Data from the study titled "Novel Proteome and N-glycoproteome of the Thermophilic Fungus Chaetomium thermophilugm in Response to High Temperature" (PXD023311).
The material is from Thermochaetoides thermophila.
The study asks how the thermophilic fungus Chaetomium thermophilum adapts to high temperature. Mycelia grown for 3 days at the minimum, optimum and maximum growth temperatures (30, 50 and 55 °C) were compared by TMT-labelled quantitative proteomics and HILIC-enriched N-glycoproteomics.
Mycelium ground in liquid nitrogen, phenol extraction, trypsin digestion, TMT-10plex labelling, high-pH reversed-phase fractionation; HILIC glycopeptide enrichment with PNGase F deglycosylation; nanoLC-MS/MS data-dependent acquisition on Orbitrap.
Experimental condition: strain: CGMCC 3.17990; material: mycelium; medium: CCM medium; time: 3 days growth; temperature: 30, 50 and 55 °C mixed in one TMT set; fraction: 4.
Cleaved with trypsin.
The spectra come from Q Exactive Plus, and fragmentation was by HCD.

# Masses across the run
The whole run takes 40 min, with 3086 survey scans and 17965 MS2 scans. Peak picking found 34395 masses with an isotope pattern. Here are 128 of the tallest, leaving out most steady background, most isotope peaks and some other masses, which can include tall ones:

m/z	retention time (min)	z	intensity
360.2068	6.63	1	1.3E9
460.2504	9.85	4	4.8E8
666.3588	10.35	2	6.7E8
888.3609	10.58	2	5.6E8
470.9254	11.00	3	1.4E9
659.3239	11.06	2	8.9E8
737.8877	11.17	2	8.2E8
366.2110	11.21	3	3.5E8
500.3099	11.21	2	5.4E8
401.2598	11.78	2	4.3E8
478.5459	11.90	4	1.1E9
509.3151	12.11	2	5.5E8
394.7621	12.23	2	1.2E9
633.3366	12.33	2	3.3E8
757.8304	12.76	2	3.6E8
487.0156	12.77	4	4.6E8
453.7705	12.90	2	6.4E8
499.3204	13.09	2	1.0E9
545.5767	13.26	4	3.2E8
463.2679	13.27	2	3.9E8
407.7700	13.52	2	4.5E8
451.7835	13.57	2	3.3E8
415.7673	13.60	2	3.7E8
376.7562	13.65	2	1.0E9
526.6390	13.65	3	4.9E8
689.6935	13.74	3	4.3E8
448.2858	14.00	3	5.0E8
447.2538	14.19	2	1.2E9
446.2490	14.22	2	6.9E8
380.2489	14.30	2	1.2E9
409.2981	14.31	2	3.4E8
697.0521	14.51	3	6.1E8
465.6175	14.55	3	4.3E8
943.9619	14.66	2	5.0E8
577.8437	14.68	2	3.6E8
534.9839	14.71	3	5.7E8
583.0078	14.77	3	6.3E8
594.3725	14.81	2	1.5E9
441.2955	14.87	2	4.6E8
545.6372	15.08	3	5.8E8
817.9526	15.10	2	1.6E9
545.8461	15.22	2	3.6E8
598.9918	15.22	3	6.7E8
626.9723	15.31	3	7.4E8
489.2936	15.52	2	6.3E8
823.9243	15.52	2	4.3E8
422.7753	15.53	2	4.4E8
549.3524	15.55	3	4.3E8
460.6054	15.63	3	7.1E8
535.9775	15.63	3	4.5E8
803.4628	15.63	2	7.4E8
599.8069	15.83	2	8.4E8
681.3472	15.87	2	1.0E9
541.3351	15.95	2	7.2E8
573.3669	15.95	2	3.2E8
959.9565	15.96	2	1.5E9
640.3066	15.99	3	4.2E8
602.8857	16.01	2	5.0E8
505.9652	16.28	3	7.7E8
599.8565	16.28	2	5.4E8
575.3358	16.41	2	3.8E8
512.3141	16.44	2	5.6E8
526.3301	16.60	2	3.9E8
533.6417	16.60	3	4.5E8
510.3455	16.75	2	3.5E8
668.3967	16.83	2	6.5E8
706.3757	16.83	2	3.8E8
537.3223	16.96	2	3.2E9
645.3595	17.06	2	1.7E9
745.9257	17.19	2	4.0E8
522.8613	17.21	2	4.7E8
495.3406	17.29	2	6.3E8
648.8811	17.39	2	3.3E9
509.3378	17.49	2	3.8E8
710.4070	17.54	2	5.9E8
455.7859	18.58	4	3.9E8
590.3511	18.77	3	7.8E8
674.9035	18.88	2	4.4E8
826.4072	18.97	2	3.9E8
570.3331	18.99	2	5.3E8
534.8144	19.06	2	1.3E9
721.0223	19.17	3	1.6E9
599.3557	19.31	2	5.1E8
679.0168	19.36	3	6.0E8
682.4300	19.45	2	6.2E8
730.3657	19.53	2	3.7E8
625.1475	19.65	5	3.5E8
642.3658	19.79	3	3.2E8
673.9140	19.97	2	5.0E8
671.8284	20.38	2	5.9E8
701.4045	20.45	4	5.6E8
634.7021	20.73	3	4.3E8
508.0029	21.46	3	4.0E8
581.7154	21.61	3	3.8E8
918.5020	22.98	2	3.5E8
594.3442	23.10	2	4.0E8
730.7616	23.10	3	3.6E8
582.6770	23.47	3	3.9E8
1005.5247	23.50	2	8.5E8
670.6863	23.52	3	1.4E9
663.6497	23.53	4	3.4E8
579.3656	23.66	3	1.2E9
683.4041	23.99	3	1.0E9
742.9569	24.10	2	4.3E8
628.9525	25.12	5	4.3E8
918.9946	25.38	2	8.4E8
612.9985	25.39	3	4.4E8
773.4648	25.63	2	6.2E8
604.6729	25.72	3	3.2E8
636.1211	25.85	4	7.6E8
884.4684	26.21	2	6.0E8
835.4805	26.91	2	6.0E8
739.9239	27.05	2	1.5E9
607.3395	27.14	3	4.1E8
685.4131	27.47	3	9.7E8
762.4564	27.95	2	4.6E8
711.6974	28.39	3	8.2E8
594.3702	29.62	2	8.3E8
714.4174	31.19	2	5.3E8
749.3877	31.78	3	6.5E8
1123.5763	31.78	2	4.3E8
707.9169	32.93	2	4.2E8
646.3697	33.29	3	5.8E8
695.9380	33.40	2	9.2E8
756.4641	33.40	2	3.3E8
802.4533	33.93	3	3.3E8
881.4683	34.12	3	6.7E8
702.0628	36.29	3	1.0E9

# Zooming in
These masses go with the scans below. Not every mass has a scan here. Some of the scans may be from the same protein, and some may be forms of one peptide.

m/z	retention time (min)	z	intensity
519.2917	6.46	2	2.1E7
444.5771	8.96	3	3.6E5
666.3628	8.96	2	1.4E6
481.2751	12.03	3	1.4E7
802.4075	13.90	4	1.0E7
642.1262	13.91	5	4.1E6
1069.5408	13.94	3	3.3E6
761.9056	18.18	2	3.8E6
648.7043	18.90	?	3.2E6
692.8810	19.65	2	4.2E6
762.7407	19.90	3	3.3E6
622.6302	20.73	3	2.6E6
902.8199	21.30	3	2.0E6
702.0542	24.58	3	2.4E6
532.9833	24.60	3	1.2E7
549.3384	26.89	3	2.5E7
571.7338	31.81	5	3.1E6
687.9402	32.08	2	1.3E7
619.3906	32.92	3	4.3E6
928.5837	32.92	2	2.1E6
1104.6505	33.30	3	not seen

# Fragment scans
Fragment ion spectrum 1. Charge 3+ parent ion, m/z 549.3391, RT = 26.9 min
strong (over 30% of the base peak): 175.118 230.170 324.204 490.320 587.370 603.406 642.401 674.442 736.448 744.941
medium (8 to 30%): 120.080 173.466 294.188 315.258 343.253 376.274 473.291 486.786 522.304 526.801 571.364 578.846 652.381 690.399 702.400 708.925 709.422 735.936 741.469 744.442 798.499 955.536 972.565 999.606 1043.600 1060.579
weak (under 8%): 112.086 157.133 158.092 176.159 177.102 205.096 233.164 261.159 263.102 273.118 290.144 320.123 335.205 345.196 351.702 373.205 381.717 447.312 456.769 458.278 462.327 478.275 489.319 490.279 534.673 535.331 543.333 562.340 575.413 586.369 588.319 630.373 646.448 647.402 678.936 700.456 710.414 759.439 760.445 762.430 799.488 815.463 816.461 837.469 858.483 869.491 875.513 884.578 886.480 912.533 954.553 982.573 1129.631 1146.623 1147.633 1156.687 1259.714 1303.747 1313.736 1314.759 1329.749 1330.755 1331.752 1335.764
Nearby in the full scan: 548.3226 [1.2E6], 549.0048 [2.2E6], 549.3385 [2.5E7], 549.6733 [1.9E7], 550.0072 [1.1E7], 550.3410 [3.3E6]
Best candidate: [TMT6plex]-LFLAPLDK[TMT6plex]DR
Confidence in the match: 99%
Matched peaks:
y1 +R: 175.118
y2 +D: 290.144
y3 +K[TMT6plex]: 647.402
y3++: 324.204
y4 +D: 762.430
y4++: 381.717
y5 +L: 875.513
y6 +P: 972.565
y6++: 486.786
y7 +A: 1043.600
y7++: 522.304
y8 +L: 1156.687
y8++: 578.846
y9 +F: 1303.747
y9++: 652.381
b1 +[TMT6plex]-L: 343.253
b2 +F: 490.320
b3 +L: 603.406
b4 +A: 674.442
b6 +PL: 884.578
b7 +D: 999.606
b8++ +K[TMT6plex]: 678.936
b9++ +D: 736.448
y1-NH3: 158.092
y2-NH3: 273.118
y3-NH3: 630.373
y4-NH3++: 373.205
y5-NH3: 858.483
y6-H2O: 954.553
y6-NH3: 955.536
y6-NH3++: 478.275
a1: 315.258
a2: 462.327
a3: 575.413
a4: 646.448
precursor-H2O+++: 543.333
FL-CO internal: 233.164
FL internal: 261.159
DK[TMT6plex] internal: 473.291
DK[TMT6plex]D internal: 588.319
imm(R-NH3): 112.086
imm(F): 120.080
tag ion: 230.170
Looks chimeric with: [TMT6plex]-DIIAVGFDPNK[TMT6plex]/3 at m/z 549.65, with y1 376.274, b2 458.278, b3 571.364, y3 587.370, b4 642.401, y4 702.400, b5 741.469, b8 1060.579

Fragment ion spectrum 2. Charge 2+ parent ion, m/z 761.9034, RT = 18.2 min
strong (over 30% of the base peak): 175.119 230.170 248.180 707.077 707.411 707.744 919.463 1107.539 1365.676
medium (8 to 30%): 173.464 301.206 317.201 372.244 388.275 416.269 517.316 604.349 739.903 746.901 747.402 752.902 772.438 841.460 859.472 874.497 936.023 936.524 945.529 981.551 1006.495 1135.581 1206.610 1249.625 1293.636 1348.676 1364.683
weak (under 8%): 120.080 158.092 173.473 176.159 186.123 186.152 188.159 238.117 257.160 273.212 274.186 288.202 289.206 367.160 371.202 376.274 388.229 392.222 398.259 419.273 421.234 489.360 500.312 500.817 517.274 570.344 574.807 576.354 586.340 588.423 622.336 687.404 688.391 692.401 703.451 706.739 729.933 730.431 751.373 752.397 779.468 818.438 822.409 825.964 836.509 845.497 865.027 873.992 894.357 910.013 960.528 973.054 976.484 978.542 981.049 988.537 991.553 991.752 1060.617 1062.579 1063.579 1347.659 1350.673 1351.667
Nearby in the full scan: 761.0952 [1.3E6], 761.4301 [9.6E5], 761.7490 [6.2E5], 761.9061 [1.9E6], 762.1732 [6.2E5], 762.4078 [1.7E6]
Best candidate: [TMT6plex]-SVTSPASFENVR
Confidence in the match: 99%
Matched peaks:
y1 +R: 175.119
y2 +V: 274.186
y3 +N: 388.229
y4 +E: 517.274
y6 +SF: 751.373
y7 +A: 822.409
y8 +P: 919.463
y9 +S: 1006.495
y10 +T: 1107.539
y11 +V: 1206.610
b1 +[TMT6plex]-S: 317.201
b2 +V: 416.269
b3 +T: 517.316
b4 +S: 604.349
b6 +PA: 772.438
b7 +S: 859.472
b9 +FE: 1135.581
b10 +N: 1249.625
y1-NH3: 158.092
y2-NH3: 257.160
y3-NH3: 371.202
b2-H2O: 398.259
b4-H2O: 586.340
b7-H2O: 841.460
b8-H2O: 988.537
a1: 289.206
a2: 388.275
a4: 576.354
precursor-H2O++: 752.902
imm(F): 120.080
tag ion: 230.170

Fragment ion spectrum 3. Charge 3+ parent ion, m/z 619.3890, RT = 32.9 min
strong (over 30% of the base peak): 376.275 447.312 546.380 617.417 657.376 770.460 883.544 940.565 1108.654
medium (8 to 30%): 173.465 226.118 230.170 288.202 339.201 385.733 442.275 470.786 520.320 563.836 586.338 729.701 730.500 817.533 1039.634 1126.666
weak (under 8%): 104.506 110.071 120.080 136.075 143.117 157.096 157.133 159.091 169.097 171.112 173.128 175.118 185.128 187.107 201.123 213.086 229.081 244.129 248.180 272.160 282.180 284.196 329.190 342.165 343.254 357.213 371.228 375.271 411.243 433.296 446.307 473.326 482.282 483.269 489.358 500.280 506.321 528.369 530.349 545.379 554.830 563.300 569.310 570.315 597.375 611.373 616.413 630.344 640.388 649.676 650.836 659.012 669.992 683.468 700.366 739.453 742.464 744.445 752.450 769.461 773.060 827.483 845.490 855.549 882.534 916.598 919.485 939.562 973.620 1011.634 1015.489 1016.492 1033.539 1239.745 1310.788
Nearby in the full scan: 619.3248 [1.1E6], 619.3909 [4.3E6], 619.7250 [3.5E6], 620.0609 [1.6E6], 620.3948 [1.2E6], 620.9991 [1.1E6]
Best candidate: [TMT6plex]-LGAN[Deamidated]AILGVSLAVAK[TMT6plex]
Confidence in the match: 95%
Matched peaks:
y1 +K[TMT6plex]: 376.275
y2 +A: 447.312
y3 +V: 546.380
y4 +A: 617.417
y5 +L: 730.500
y6 +S: 817.533
y7 +V: 916.598
y8 +G: 973.620
b1 +[TMT6plex]-L: 343.254
b4 +GAN[Deamidated]: 586.338
b5 +A: 657.376
b6 +I: 770.460
b7 +L: 883.544
b8 +G: 940.565
b9 +V: 1039.634
b10 +S: 1126.666
b11 +L: 1239.745
b12 +A: 1310.788
y3-H2O: 528.369
b4-NH3: 569.310
b6-H2O: 752.450
b10-H2O: 1108.654
a6: 742.464
a7: 855.549
a9: 1011.634
LG-CO internal: 143.117
GV internal: 157.096
AI-CO internal: 157.133
VS-H2O internal: 169.097
LG internal: 171.112
SL-CO internal: 173.128
AI internal: 185.128
VS internal: 187.107
SL internal: 201.123
GVS-H2O internal: 226.118
GVS internal: 244.129
SLA internal: 272.160
ILG internal: 284.196
LGVS internal: 357.213
VSLA internal: 371.228
tag ion: 230.170

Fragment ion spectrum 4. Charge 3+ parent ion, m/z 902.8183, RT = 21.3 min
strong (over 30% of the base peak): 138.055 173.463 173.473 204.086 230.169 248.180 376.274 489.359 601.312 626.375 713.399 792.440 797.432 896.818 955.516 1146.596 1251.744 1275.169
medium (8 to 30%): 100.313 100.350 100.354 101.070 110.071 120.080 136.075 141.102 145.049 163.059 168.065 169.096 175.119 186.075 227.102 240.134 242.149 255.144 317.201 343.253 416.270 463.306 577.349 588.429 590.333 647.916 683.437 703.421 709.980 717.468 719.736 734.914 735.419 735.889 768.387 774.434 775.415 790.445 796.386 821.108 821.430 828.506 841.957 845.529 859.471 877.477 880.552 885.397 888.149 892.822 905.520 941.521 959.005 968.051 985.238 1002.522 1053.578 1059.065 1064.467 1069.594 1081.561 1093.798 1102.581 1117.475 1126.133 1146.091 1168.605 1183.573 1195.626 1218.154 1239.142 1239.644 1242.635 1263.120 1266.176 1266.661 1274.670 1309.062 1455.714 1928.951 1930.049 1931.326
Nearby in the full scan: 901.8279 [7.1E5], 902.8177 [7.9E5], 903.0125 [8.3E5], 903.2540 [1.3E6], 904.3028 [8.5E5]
Best candidate: [TMT6plex]-SVSSISSFGSASEPK[TMT6plex]PVPMTPR
Confidence in the match: 99%
Matched peaks:
y1 +R: 175.119
y5: 601.312
y7 +PV: 797.432
y9 +PK[TMT6plex]: 1251.744
y9++: 626.375
y14++: 841.957
y16++ +SF: 959.005
y17++ +S: 1002.522
y18++ +I: 1059.065
y19++ +S: 1102.581
y20++ +S: 1146.091
y21++ +V: 1195.626
b1 +[TMT6plex]-S: 317.201
b2 +V: 416.270
b4 +SS: 590.333
b5 +I: 703.421
b6 +S: 790.445
b7 +S: 877.477
b9 +FG: 1081.561
b10 +S: 1168.605
b11 +A: 1239.644
b13 +SE: 1455.714
b15++ +PK[TMT6plex]: 955.516
b17++ +PV: 1053.578
b20++ +PMT: 1218.154
b21++ +P: 1266.661
y2-NH3: 255.144
b7-H2O: 859.471
precursor-H2O+++: 896.818
imm(F): 120.080
tag ion: 230.169
y20++ M+1: 1146.596

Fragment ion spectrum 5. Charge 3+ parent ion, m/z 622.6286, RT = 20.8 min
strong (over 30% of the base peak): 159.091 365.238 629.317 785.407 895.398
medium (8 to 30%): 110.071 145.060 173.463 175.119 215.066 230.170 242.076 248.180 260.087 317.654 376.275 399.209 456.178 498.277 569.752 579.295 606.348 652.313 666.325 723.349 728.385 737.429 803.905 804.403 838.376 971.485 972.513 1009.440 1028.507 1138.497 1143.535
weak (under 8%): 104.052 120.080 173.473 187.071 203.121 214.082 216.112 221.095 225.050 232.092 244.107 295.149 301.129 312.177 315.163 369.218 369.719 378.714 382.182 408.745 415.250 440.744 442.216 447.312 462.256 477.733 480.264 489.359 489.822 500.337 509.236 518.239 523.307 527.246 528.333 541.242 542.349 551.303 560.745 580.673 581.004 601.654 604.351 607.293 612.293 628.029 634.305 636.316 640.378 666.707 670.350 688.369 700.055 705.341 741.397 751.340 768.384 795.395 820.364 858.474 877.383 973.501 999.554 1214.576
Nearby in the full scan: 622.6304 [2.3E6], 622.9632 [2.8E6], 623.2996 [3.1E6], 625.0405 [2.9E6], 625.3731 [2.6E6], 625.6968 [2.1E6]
Best candidate: [TMT6plex]-D[Carbamidomethyl]SYADGWGVMVSHR
Confidence in the match: 70%
Matched peaks:
y1 +R: 175.119
y2 +H: 312.177
y3 +S: 399.209
y4 +V: 498.277
y5 +M: 629.317
y5++: 315.163
y6 +V: 728.385
y7 +G: 785.407
y8 +W: 971.485
y9 +G: 1028.507
y10 +D: 1143.535
y11 +A: 1214.576
b3 +[TMT6plex]-D[Carbamidomethyl]SY: 652.313
b4 +A: 723.349
b5 +D: 838.376
b6 +G: 895.398
b8 +WG: 1138.497
y2-NH3: 295.149
y3-NH3: 382.182
y4-H2O: 480.264
y5-NH3: 612.293
y7-NH3: 768.384
y8-NH3++: 477.733
b3-H2O: 634.305
b4-H2O: 705.341
b5-H2O: 820.364
b6-H2O: 877.383
AD internal: 187.071
GW-CO internal: 216.112
GW internal: 244.107
GWG internal: 301.129
imm(M): 104.052
imm(H): 110.071
imm(W): 159.091
tag ion: 230.170

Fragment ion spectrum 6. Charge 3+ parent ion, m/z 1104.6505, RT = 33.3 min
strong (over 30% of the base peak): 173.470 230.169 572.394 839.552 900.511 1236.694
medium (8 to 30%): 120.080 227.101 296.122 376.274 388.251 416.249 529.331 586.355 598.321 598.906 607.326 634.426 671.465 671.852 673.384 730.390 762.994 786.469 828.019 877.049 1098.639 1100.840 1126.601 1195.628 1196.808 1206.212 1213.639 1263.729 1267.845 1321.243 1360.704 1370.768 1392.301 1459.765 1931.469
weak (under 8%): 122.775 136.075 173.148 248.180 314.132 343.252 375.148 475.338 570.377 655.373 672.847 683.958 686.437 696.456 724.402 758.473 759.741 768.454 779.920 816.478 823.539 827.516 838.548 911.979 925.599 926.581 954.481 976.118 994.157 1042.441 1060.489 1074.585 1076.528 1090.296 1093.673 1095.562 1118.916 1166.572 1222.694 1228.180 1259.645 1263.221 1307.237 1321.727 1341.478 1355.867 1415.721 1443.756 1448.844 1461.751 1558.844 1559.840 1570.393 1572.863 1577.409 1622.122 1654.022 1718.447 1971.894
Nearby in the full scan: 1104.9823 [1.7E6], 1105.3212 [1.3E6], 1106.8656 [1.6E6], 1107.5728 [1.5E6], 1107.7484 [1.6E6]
Best candidate: [TMT6plex]-WIGSINPESFVVVEGTVAK[TMT6plex]PAVPVK[TMT6plex] via the M+1 peak
Confidence in the match: 99%
Matched peaks:
y1 +K[TMT6plex]: 376.274
y2 +V: 475.338
y3 +P: 572.394
y4 +V: 671.465
y6 +PA: 839.552
y7 +K[TMT6plex]: 1196.808
y7++: 598.906
y8 +A: 1267.845
y8++: 634.426
y9++ +V: 683.958
y11++ +GT: 762.994
y12 +E: 1654.022
y12++: 827.516
y13++ +V: 877.049
y14++ +V: 926.581
y15++ +V: 976.118
y19++: 1206.212
b1 +[TMT6plex]-W: 416.249
b2 +I: 529.331
b3 +G: 586.355
b4 +S: 673.384
b5 +I: 786.469
b6 +N: 900.511
b8 +PE: 1126.601
b9 +S: 1213.639
b10 +F: 1360.704
b11 +V: 1459.765
b12 +V: 1558.844
b19++: 1236.694
b4-H2O: 655.373
b5-H2O: 768.454
b9-H2O: 1195.628
b19-NH3++: 1228.180
a1: 388.251
a5: 758.473
precursor-NH3+++: 1098.639
PE internal: 227.101
PES-H2O internal: 296.122
PES internal: 314.132
imm(F): 120.080
tag ion: 230.169
y12++ M+1: 828.019
b12 M+1: 1559.840

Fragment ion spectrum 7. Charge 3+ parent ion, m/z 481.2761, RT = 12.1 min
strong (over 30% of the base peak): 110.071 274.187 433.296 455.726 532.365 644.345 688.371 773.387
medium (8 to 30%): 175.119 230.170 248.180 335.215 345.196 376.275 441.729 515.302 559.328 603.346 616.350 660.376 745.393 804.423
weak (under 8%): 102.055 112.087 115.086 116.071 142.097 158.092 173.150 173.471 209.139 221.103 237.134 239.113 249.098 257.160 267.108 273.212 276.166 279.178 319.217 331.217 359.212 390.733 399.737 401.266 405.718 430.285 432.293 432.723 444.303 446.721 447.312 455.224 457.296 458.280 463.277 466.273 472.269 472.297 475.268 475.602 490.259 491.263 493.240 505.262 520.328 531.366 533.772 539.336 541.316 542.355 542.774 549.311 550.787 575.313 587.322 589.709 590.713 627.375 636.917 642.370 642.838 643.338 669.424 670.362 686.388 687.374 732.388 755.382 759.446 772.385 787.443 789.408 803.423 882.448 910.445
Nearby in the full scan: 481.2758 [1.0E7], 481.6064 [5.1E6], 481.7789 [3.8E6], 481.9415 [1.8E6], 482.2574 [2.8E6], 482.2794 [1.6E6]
Best candidate: [TMT6plex]-DIGEEHVGK[TMT6plex]
Confidence in the match: 90%
Matched peaks:
y1 +K[TMT6plex]: 376.275
y2 +G: 433.296
y3 +V: 532.365
y4 +H: 669.424
y4++: 335.215
y5++ +E: 399.737
y8++ +IGE: 549.311
b1 +[TMT6plex]-D: 345.196
b2 +I: 458.280
b3 +G: 515.302
b4 +E: 644.345
b5 +E: 773.387
b6 +H: 910.445
b6++: 455.726
b7++ +V: 505.262
b8++ +G: 533.772
y5-H2O++: 390.733
b5-H2O: 755.382
b6-H2O++: 446.721
a2: 430.285
a4: 616.350
a5: 745.393
a6: 882.448
precursor-H2O+++: 475.268
precursor-NH3+++: 475.602
HV-CO internal: 209.139
HV internal: 237.134
EH-CO internal: 239.113
EH-H2O internal: 249.098
EH internal: 267.108
imm(E): 102.055
imm(H): 110.071
tag ion: 230.170

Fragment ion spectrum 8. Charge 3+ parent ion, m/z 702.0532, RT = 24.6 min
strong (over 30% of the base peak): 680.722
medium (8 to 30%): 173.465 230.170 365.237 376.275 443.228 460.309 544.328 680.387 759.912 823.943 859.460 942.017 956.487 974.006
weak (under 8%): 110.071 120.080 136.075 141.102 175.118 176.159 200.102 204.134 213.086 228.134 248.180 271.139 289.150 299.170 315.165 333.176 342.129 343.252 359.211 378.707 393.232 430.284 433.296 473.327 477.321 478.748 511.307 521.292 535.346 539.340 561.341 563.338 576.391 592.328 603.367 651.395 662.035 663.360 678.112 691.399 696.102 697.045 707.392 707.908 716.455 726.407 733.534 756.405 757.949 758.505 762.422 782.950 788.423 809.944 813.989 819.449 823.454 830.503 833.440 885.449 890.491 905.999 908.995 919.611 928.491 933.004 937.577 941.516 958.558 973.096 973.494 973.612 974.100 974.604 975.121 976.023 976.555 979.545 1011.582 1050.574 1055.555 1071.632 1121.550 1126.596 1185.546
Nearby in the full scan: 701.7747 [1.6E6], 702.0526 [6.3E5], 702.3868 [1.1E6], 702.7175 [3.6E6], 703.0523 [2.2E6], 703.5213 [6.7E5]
Best candidate: [TMT6plex]-YM[Oxidation]IGC[Carbamidomethyl]ISDWK[TMT6plex]K[TMT6plex]
Confidence in the match: 90%
Matched peaks:
y1 +K[TMT6plex]: 376.275
y2 +K[TMT6plex]: 733.534
y3 +W: 919.611
y3++: 460.309
y5++ +SD: 561.341
y8++ +GC[Carbamidomethyl]I: 726.407
y9++ +I: 782.950
b1 +[TMT6plex]-Y: 393.232
b8: 1185.546
b8-CH4SO: 1121.550
a1: 365.237
precursor-CH4SO+++: 680.722
imm(Y): 136.075
tag ion: 230.170

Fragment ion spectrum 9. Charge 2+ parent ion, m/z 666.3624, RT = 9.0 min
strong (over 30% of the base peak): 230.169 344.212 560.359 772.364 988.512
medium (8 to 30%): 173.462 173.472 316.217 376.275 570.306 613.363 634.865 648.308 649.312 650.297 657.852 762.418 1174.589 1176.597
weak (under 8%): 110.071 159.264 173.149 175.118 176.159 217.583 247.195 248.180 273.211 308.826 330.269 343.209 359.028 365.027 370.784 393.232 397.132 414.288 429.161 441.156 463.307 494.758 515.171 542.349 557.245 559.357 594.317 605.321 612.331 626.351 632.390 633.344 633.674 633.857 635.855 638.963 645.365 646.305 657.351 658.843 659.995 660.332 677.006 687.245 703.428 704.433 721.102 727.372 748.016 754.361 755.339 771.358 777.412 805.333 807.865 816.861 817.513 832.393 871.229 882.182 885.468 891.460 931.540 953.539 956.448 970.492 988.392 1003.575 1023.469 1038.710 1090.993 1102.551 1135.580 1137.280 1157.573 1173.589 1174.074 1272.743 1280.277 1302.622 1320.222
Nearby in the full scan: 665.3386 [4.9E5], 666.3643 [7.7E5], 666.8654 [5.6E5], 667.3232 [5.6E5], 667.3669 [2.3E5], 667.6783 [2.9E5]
Best candidate: [TMT6plex]-NPESDPSK[TMT6plex]
Confidence in the match: 99%
Matched peaks:
y1 +K[TMT6plex]: 376.275
y2 +S: 463.307
y3 +P: 560.359
y5 +SD: 762.418
y6 +E: 891.460
y7 +P: 988.512
y7++: 494.758
b1 +[TMT6plex]-N: 344.212
b3 +PE: 570.306
b5 +SD: 772.364
b7 +PS: 956.448
y3-H2O: 542.349
y7-H2O: 970.492
b5-H2O: 754.361
b5-NH3: 755.339
a1: 316.217
precursor-NH3++: 657.852
PESD internal: 429.161
tag ion: 230.169

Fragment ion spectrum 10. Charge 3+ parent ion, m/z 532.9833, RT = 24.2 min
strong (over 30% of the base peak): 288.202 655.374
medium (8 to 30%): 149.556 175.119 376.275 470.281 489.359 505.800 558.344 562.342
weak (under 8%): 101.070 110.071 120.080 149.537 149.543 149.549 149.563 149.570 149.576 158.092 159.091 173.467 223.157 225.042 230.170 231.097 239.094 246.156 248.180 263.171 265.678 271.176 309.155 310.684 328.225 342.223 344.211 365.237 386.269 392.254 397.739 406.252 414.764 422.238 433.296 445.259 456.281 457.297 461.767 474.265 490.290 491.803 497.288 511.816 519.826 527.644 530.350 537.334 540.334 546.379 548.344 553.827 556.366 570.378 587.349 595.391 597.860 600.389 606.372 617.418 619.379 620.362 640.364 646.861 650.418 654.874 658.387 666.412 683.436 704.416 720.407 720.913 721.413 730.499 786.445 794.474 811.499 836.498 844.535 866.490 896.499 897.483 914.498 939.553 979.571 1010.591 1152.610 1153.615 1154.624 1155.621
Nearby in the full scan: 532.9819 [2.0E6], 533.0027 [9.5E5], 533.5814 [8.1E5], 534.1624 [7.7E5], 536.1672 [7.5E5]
Best candidate: [TMT6plex]-RSPLQQAIADIR
Confidence in the match: 99%
Matched peaks:
y1 +R: 175.119
y2 +I: 288.202
y4 +AD: 474.265
y5 +I: 587.349
y6 +A: 658.387
y7 +Q: 786.445
y8 +Q: 914.498
b1 +[TMT6plex]-R: 386.269
b4 +SPL: 683.436
b4++: 342.223
b5 +Q: 811.499
b5++: 406.252
b6 +Q: 939.553
b6++: 470.281
b7 +A: 1010.591
b7++: 505.800
b8++ +I: 562.342
b9++ +A: 597.860
b10++ +D: 655.374
y1-NH3: 158.092
y2-NH3: 271.176
y8-H2O: 896.499
y8-NH3: 897.483
b4-NH3: 666.412
b5-NH3: 794.474
b5-NH3++: 397.739
b6-NH3++: 461.767
b7-NH3++: 497.288
b8-NH3++: 553.827
b10-NH3++: 646.861
imm(Q): 101.070
tag ion: 230.170

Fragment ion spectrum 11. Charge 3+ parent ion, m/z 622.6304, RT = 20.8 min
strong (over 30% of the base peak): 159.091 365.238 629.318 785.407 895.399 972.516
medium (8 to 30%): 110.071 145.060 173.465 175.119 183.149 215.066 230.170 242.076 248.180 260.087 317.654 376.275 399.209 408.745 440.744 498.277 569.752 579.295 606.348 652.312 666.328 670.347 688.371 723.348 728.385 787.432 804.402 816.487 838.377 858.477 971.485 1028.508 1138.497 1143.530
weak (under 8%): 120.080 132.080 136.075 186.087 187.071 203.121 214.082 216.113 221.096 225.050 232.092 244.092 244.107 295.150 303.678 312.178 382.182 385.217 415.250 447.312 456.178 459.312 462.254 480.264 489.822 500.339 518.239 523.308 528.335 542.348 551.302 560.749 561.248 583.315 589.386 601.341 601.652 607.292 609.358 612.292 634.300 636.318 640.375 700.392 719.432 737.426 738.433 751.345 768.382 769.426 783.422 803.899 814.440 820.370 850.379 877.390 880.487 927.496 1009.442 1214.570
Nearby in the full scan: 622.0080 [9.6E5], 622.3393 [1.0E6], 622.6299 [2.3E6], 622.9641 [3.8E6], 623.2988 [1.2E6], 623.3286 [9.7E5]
Best candidate: [TMT6plex]-D[Carbamidomethyl]SYADGWGVMVSHR
Confidence in the match: 70%
Matched peaks:
y1 +R: 175.119
y2 +H: 312.178
y3 +S: 399.209
y4 +V: 498.277
y5 +M: 629.318
y6 +V: 728.385
y7 +G: 785.407
y8 +W: 971.485
y9 +G: 1028.508
y10 +D: 1143.530
y11 +A: 1214.570
b3 +[TMT6plex]-D[Carbamidomethyl]SY: 652.312
b4 +A: 723.348
b5 +D: 838.377
b6 +G: 895.399
b8 +WG: 1138.497
y2-NH3: 295.150
y3-NH3: 382.182
y4-H2O: 480.264
y5-NH3: 612.292
y7-NH3: 768.382
b3-H2O: 634.300
b5-H2O: 820.370
b6-H2O: 877.390
AD internal: 187.071
GW-CO internal: 216.113
ADG internal: 244.092
GW internal: 244.107
imm(H): 110.071
imm(Y): 136.075
imm(W): 159.091
tag ion: 230.170

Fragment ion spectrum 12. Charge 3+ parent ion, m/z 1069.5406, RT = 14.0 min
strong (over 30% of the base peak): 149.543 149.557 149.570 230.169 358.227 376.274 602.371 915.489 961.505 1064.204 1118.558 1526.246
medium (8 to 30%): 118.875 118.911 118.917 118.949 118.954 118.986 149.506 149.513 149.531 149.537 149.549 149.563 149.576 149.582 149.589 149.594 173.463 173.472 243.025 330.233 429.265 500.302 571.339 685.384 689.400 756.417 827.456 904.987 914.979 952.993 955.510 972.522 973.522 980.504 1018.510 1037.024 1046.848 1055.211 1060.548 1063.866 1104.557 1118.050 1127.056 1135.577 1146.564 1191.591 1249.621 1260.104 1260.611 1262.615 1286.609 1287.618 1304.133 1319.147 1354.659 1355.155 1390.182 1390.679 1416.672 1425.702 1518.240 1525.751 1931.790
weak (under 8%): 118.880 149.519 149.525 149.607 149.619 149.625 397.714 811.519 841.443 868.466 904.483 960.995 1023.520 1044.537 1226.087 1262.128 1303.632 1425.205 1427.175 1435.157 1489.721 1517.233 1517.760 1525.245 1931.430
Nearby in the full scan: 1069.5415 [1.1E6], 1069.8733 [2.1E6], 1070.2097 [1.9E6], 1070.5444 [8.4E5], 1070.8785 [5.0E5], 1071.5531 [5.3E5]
Best candidate: [TMT6plex]-QAAANAAQSEDNAK[TMT6plex]ENYGPESPEK[TMT6plex]
Confidence in the match: 99%
Matched peaks:
y1 +K[TMT6plex]: 376.274
y3 +PE: 602.371
y4 +S: 689.400
y6 +PE: 915.489
y7 +G: 972.522
y8 +Y: 1135.577
y9 +N: 1249.621
y11++ +K[TMT6plex]E: 868.466
y13++ +NA: 960.995
y14++ +D: 1018.510
y18++: 1226.087
y23++: 1425.205
b1 +[TMT6plex]-Q: 358.227
b2 +A: 429.265
b3 +A: 500.302
b4 +A: 571.339
b5 +N: 685.384
b6 +A: 756.417
b7 +A: 827.456
b8 +Q: 955.510
b11 +SED: 1286.609
b14++ +NAK[TMT6plex]: 914.979
b17++ +ENY: 1118.050
b18++ +G: 1146.564
y8-NH3: 1118.558
y23-NH3++: 1416.672
a1: 330.233
precursor-NH3+++: 1063.866
tag ion: 230.169
y7 M+1: 973.522
precursor-NH3+++ M+1: 1064.204
b11 M+1: 1287.618
y23++ M+1: 1425.702

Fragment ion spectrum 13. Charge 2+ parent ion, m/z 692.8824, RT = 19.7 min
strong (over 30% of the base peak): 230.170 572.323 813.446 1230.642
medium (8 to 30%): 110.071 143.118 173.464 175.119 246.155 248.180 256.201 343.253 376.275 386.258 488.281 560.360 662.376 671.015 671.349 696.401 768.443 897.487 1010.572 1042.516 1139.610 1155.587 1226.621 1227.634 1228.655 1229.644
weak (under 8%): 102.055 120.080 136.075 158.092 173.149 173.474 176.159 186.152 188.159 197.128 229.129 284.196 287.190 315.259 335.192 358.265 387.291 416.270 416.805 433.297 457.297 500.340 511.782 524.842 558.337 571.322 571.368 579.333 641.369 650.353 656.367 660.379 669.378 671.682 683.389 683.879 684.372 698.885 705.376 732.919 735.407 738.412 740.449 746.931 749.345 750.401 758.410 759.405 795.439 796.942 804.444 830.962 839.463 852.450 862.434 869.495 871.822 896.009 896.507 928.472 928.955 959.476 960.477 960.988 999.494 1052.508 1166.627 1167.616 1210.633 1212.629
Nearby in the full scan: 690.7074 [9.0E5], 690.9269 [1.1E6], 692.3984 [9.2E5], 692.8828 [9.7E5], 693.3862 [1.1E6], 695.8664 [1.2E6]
Best candidate: [TMT6plex]-INDPVELEAR
Confidence in the match: 99%
Matched peaks:
y1 +R: 175.119
y2 +A: 246.155
y4 +LE: 488.281
y7 +PVE: 813.446
y8 +D: 928.472
y9 +N: 1042.516
b1 +[TMT6plex]-I: 343.253
b2 +N: 457.297
b3 +D: 572.323
b4 +P: 669.378
b5 +V: 768.443
b6 +E: 897.487
b7 +L: 1010.572
b8 +E: 1139.610
y1-NH3: 158.092
y2-NH3: 229.129
y7-H2O: 795.439
a1: 315.259
a5: 740.449
a6: 869.495
precursor-H2O++: 683.879
precursor-NH3++: 684.372
imm(E): 102.055
tag ion: 230.170

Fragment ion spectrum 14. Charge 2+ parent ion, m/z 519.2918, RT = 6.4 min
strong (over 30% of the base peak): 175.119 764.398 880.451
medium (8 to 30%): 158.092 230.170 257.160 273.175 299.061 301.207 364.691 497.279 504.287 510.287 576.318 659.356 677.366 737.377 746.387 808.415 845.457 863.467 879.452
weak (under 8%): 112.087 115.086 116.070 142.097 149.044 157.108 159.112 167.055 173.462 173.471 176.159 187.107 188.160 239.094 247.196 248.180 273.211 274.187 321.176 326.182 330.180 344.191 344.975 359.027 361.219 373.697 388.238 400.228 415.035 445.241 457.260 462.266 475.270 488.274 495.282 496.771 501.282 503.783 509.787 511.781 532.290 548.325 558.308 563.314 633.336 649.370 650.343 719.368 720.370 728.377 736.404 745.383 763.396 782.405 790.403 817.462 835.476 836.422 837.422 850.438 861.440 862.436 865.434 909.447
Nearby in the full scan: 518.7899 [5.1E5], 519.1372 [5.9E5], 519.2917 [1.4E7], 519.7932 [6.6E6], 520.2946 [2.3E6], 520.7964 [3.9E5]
Best candidate: [TMT6plex]-ASSTTSVR
Confidence in the match: 99%
Matched peaks:
y1 +R: 175.119
y2 +V: 274.187
y3 +S: 361.219
y4 +T: 462.266
y5 +T: 563.314
y6 +S: 650.343
y7 +S: 737.377
b1 +[TMT6plex]-A: 301.207
b2 +S: 388.238
b3 +S: 475.270
b4 +T: 576.318
b5 +T: 677.366
b6 +S: 764.398
b7 +V: 863.467
y1-H2O: 157.108
y1-NH3: 158.092
y2-NH3: 257.160
y3-NH3: 344.191
y4-NH3: 445.241
y7-H2O: 719.368
b3-H2O: 457.260
b4-H2O: 558.308
b5-H2O: 659.356
b6-H2O: 746.387
b7-H2O: 845.457
a1: 273.211
a4: 548.325
a5: 649.370
a6: 736.404
a7: 835.476
precursor-H2O++: 510.287
SV-CO internal: 159.112
SV internal: 187.107
imm(R-NH3): 112.087
tag ion: 230.170

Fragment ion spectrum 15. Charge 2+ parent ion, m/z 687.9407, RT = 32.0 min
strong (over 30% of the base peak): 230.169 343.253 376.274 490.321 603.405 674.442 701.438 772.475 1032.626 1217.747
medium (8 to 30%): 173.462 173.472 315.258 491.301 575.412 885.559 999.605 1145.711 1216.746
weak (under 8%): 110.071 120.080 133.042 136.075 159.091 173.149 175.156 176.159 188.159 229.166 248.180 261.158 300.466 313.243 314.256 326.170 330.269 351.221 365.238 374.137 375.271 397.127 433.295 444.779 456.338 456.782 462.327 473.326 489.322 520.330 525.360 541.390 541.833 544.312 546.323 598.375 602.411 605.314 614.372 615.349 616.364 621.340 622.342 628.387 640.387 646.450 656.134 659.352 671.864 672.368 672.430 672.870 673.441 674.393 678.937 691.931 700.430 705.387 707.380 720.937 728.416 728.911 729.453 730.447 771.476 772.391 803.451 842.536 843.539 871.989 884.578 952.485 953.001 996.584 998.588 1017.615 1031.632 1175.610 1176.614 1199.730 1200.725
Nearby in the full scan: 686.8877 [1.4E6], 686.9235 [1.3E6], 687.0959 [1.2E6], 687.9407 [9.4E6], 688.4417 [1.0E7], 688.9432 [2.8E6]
Against scan 1, this peptide measures about 271.13 Da lighter. The peaks in common include scan 1's b1, b2, b3, b4, b6 and b7. Moved by the same mass, divided by the ion's charge: scan 1's y3 to 376.274 (y1 here), y4 to 491.301 (y2 here), y6 to 701.438 (y4 here), y6++ to 351.221 (y4++ here), y7 to 772.475 (y5 here).
Best candidate: [TMT6plex]-LFLAPLDK[TMT6plex]
Confidence in the match: 99%
Matched peaks:
y1 +K[TMT6plex]: 376.274
y2 +D: 491.301
y4 +PL: 701.438
y4++: 351.221
y5 +A: 772.475
y6 +L: 885.559
y7 +F: 1032.626
b1 +[TMT6plex]-L: 343.253
b2 +F: 490.321
b3 +L: 603.405
b4 +A: 674.442
b6 +PL: 884.578
b7 +D: 999.605
a1: 315.258
a2: 462.327
a3: 575.412
a4: 646.450
precursor-H2O++: 678.937
FL internal: 261.158
PLD internal: 326.170
imm(F): 120.080
tag ion: 230.169

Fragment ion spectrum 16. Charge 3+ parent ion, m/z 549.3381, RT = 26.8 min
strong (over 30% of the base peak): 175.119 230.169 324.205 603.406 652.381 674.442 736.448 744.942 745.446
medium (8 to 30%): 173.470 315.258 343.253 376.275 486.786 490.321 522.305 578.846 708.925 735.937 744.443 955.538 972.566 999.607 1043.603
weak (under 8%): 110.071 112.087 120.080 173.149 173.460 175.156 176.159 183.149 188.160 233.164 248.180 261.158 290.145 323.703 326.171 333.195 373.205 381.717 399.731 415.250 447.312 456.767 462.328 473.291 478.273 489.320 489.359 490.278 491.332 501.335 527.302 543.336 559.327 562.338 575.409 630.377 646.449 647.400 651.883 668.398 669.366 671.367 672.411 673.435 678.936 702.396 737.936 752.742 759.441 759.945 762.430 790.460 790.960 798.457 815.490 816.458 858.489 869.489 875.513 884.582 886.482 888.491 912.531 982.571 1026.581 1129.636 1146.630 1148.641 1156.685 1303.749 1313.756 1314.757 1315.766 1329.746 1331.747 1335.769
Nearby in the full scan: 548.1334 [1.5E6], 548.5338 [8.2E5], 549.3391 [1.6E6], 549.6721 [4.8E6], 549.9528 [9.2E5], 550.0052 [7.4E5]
Same precursor as scan 1 and at about the same time. Shared peaks include scan 1's y6, y6++, y7, y7++, y8, y8++, y9 and y9++.
Best candidate: [TMT6plex]-LFLAPLDK[TMT6plex]DR
Confidence in the match: 99%
Matched peaks:
y1 +R: 175.119
y2 +D: 290.145
y3 +K[TMT6plex]: 647.400
y3++: 324.205
y4 +D: 762.430
y4++: 381.717
y5 +L: 875.513
y6 +P: 972.566
y6++: 486.786
y7 +A: 1043.603
y7++: 522.305
y8 +L: 1156.685
y8++: 578.846
y9 +F: 1303.749
y9++: 652.381
b1 +[TMT6plex]-L: 343.253
b2 +F: 490.321
b3 +L: 603.406
b4 +A: 674.442
b6 +PL: 884.582
b7 +D: 999.607
b8++ +K[TMT6plex]: 678.936
b9++ +D: 736.448
y3-NH3: 630.377
y4-NH3++: 373.205
y5-NH3: 858.489
y6-NH3: 955.538
y6-NH3++: 478.273
y7-NH3: 1026.581
a1: 315.258
a2: 462.328
a3: 575.409
a4: 646.449
precursor-H2O+++: 543.336
FL-CO internal: 233.164
FL internal: 261.158
PLD internal: 326.171
DK[TMT6plex] internal: 473.291
PLDK[TMT6plex]D internal: 798.457
imm(R-NH3): 112.087
imm(F): 120.080
tag ion: 230.169

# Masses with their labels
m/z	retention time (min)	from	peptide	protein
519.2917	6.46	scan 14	[TMT6plex]-ASSTTSVR	Methyltransferase-like protein (G0RZV9)
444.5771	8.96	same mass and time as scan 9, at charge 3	[TMT6plex]-NPESDPSK[TMT6plex]	Enolase (G0SGR6)
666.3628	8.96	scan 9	[TMT6plex]-NPESDPSK[TMT6plex]	Enolase (G0SGR6)
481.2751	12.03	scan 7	[TMT6plex]-DIGEEHVGK[TMT6plex]	Probable aspartate--tRNA ligase, cytoplasmic (G0S1S7)
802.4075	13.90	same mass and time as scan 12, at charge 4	[TMT6plex]-QAAANAAQSEDNAK[TMT6plex]ENYGPESPEK[TMT6plex]	Probable aspartate--tRNA ligase, cytoplasmic (G0S1S7)
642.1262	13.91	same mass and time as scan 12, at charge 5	[TMT6plex]-QAAANAAQSEDNAK[TMT6plex]ENYGPESPEK[TMT6plex]	Probable aspartate--tRNA ligase, cytoplasmic (G0S1S7)
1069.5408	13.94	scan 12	[TMT6plex]-QAAANAAQSEDNAK[TMT6plex]ENYGPESPEK[TMT6plex]	Probable aspartate--tRNA ligase, cytoplasmic (G0S1S7)
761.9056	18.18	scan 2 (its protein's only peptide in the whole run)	[TMT6plex]-SVTSPASFENVR	Cell division control protein 42-like protein (G0SHG7) (rests on one peptide)
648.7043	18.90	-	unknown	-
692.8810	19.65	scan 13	[TMT6plex]-INDPVELEAR	Probable aspartate--tRNA ligase, cytoplasmic (G0S1S7)
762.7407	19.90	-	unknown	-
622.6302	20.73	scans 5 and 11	[TMT6plex]-D[Carbamidomethyl]SYADGWGVMVSHR (uncertain)	Enolase (G0SGR6), if the peptide is right
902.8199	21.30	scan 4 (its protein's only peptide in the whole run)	[TMT6plex]-SVSSISSFGSASEPK[TMT6plex]PVPMTPR	Uncharacterized protein (G0S6A5) (rests on one peptide)
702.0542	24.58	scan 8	[TMT6plex]-YM[Oxidation]IGC[Carbamidomethyl]ISDWK[TMT6plex]K[TMT6plex]	Methyltransferase-like protein (G0RZV9)
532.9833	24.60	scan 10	[TMT6plex]-RSPLQQAIADIR	Probable aspartate--tRNA ligase, cytoplasmic (G0S1S7)
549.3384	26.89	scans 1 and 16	[TMT6plex]-LFLAPLDK[TMT6plex]DR	Methyltransferase-like protein (G0RZV9)
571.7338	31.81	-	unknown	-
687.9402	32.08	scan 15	[TMT6plex]-LFLAPLDK[TMT6plex]	Methyltransferase-like protein (G0RZV9)
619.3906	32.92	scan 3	[TMT6plex]-LGAN[Deamidated]AILGVSLAVAK[TMT6plex]	Enolase (G0SGR6)
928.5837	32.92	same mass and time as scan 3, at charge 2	[TMT6plex]-LGAN[Deamidated]AILGVSLAVAK[TMT6plex]	Enolase (G0SGR6)
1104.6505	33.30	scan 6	[TMT6plex]-WIGSINPESFVVVEGTVAK[TMT6plex]PAVPVK[TMT6plex] via the M+1 peak	Probable aspartate--tRNA ligase, cytoplasmic (G0S1S7)

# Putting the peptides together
- Scans 1, 8, 14, 15 and 16: 4 peptides of Methyltransferase-like protein (CTHT_0004390, G0RZV9, Chaetomium thermophilum). These scans cover residues 49-56, 106-115 and 184-194 of its 352 residues.
- Scans 3 and 9: 2 peptides of Enolase (CTHT_0067300, G0SGR6, Chaetomium thermophilum). These scans cover residues 106-120 and 266-273 of its 438 residues. Scans 5 and 11 may belong here too.
- Scans 6, 7, 10, 12 and 13: 5 peptides of Probable aspartate--tRNA ligase, cytoplasmic (CTHT_0014660, G0S1S7, Chaetomium thermophilum). These scans cover residues 78-101, 114-122, 173-197, 276-287 and 526-535 of its 598 residues.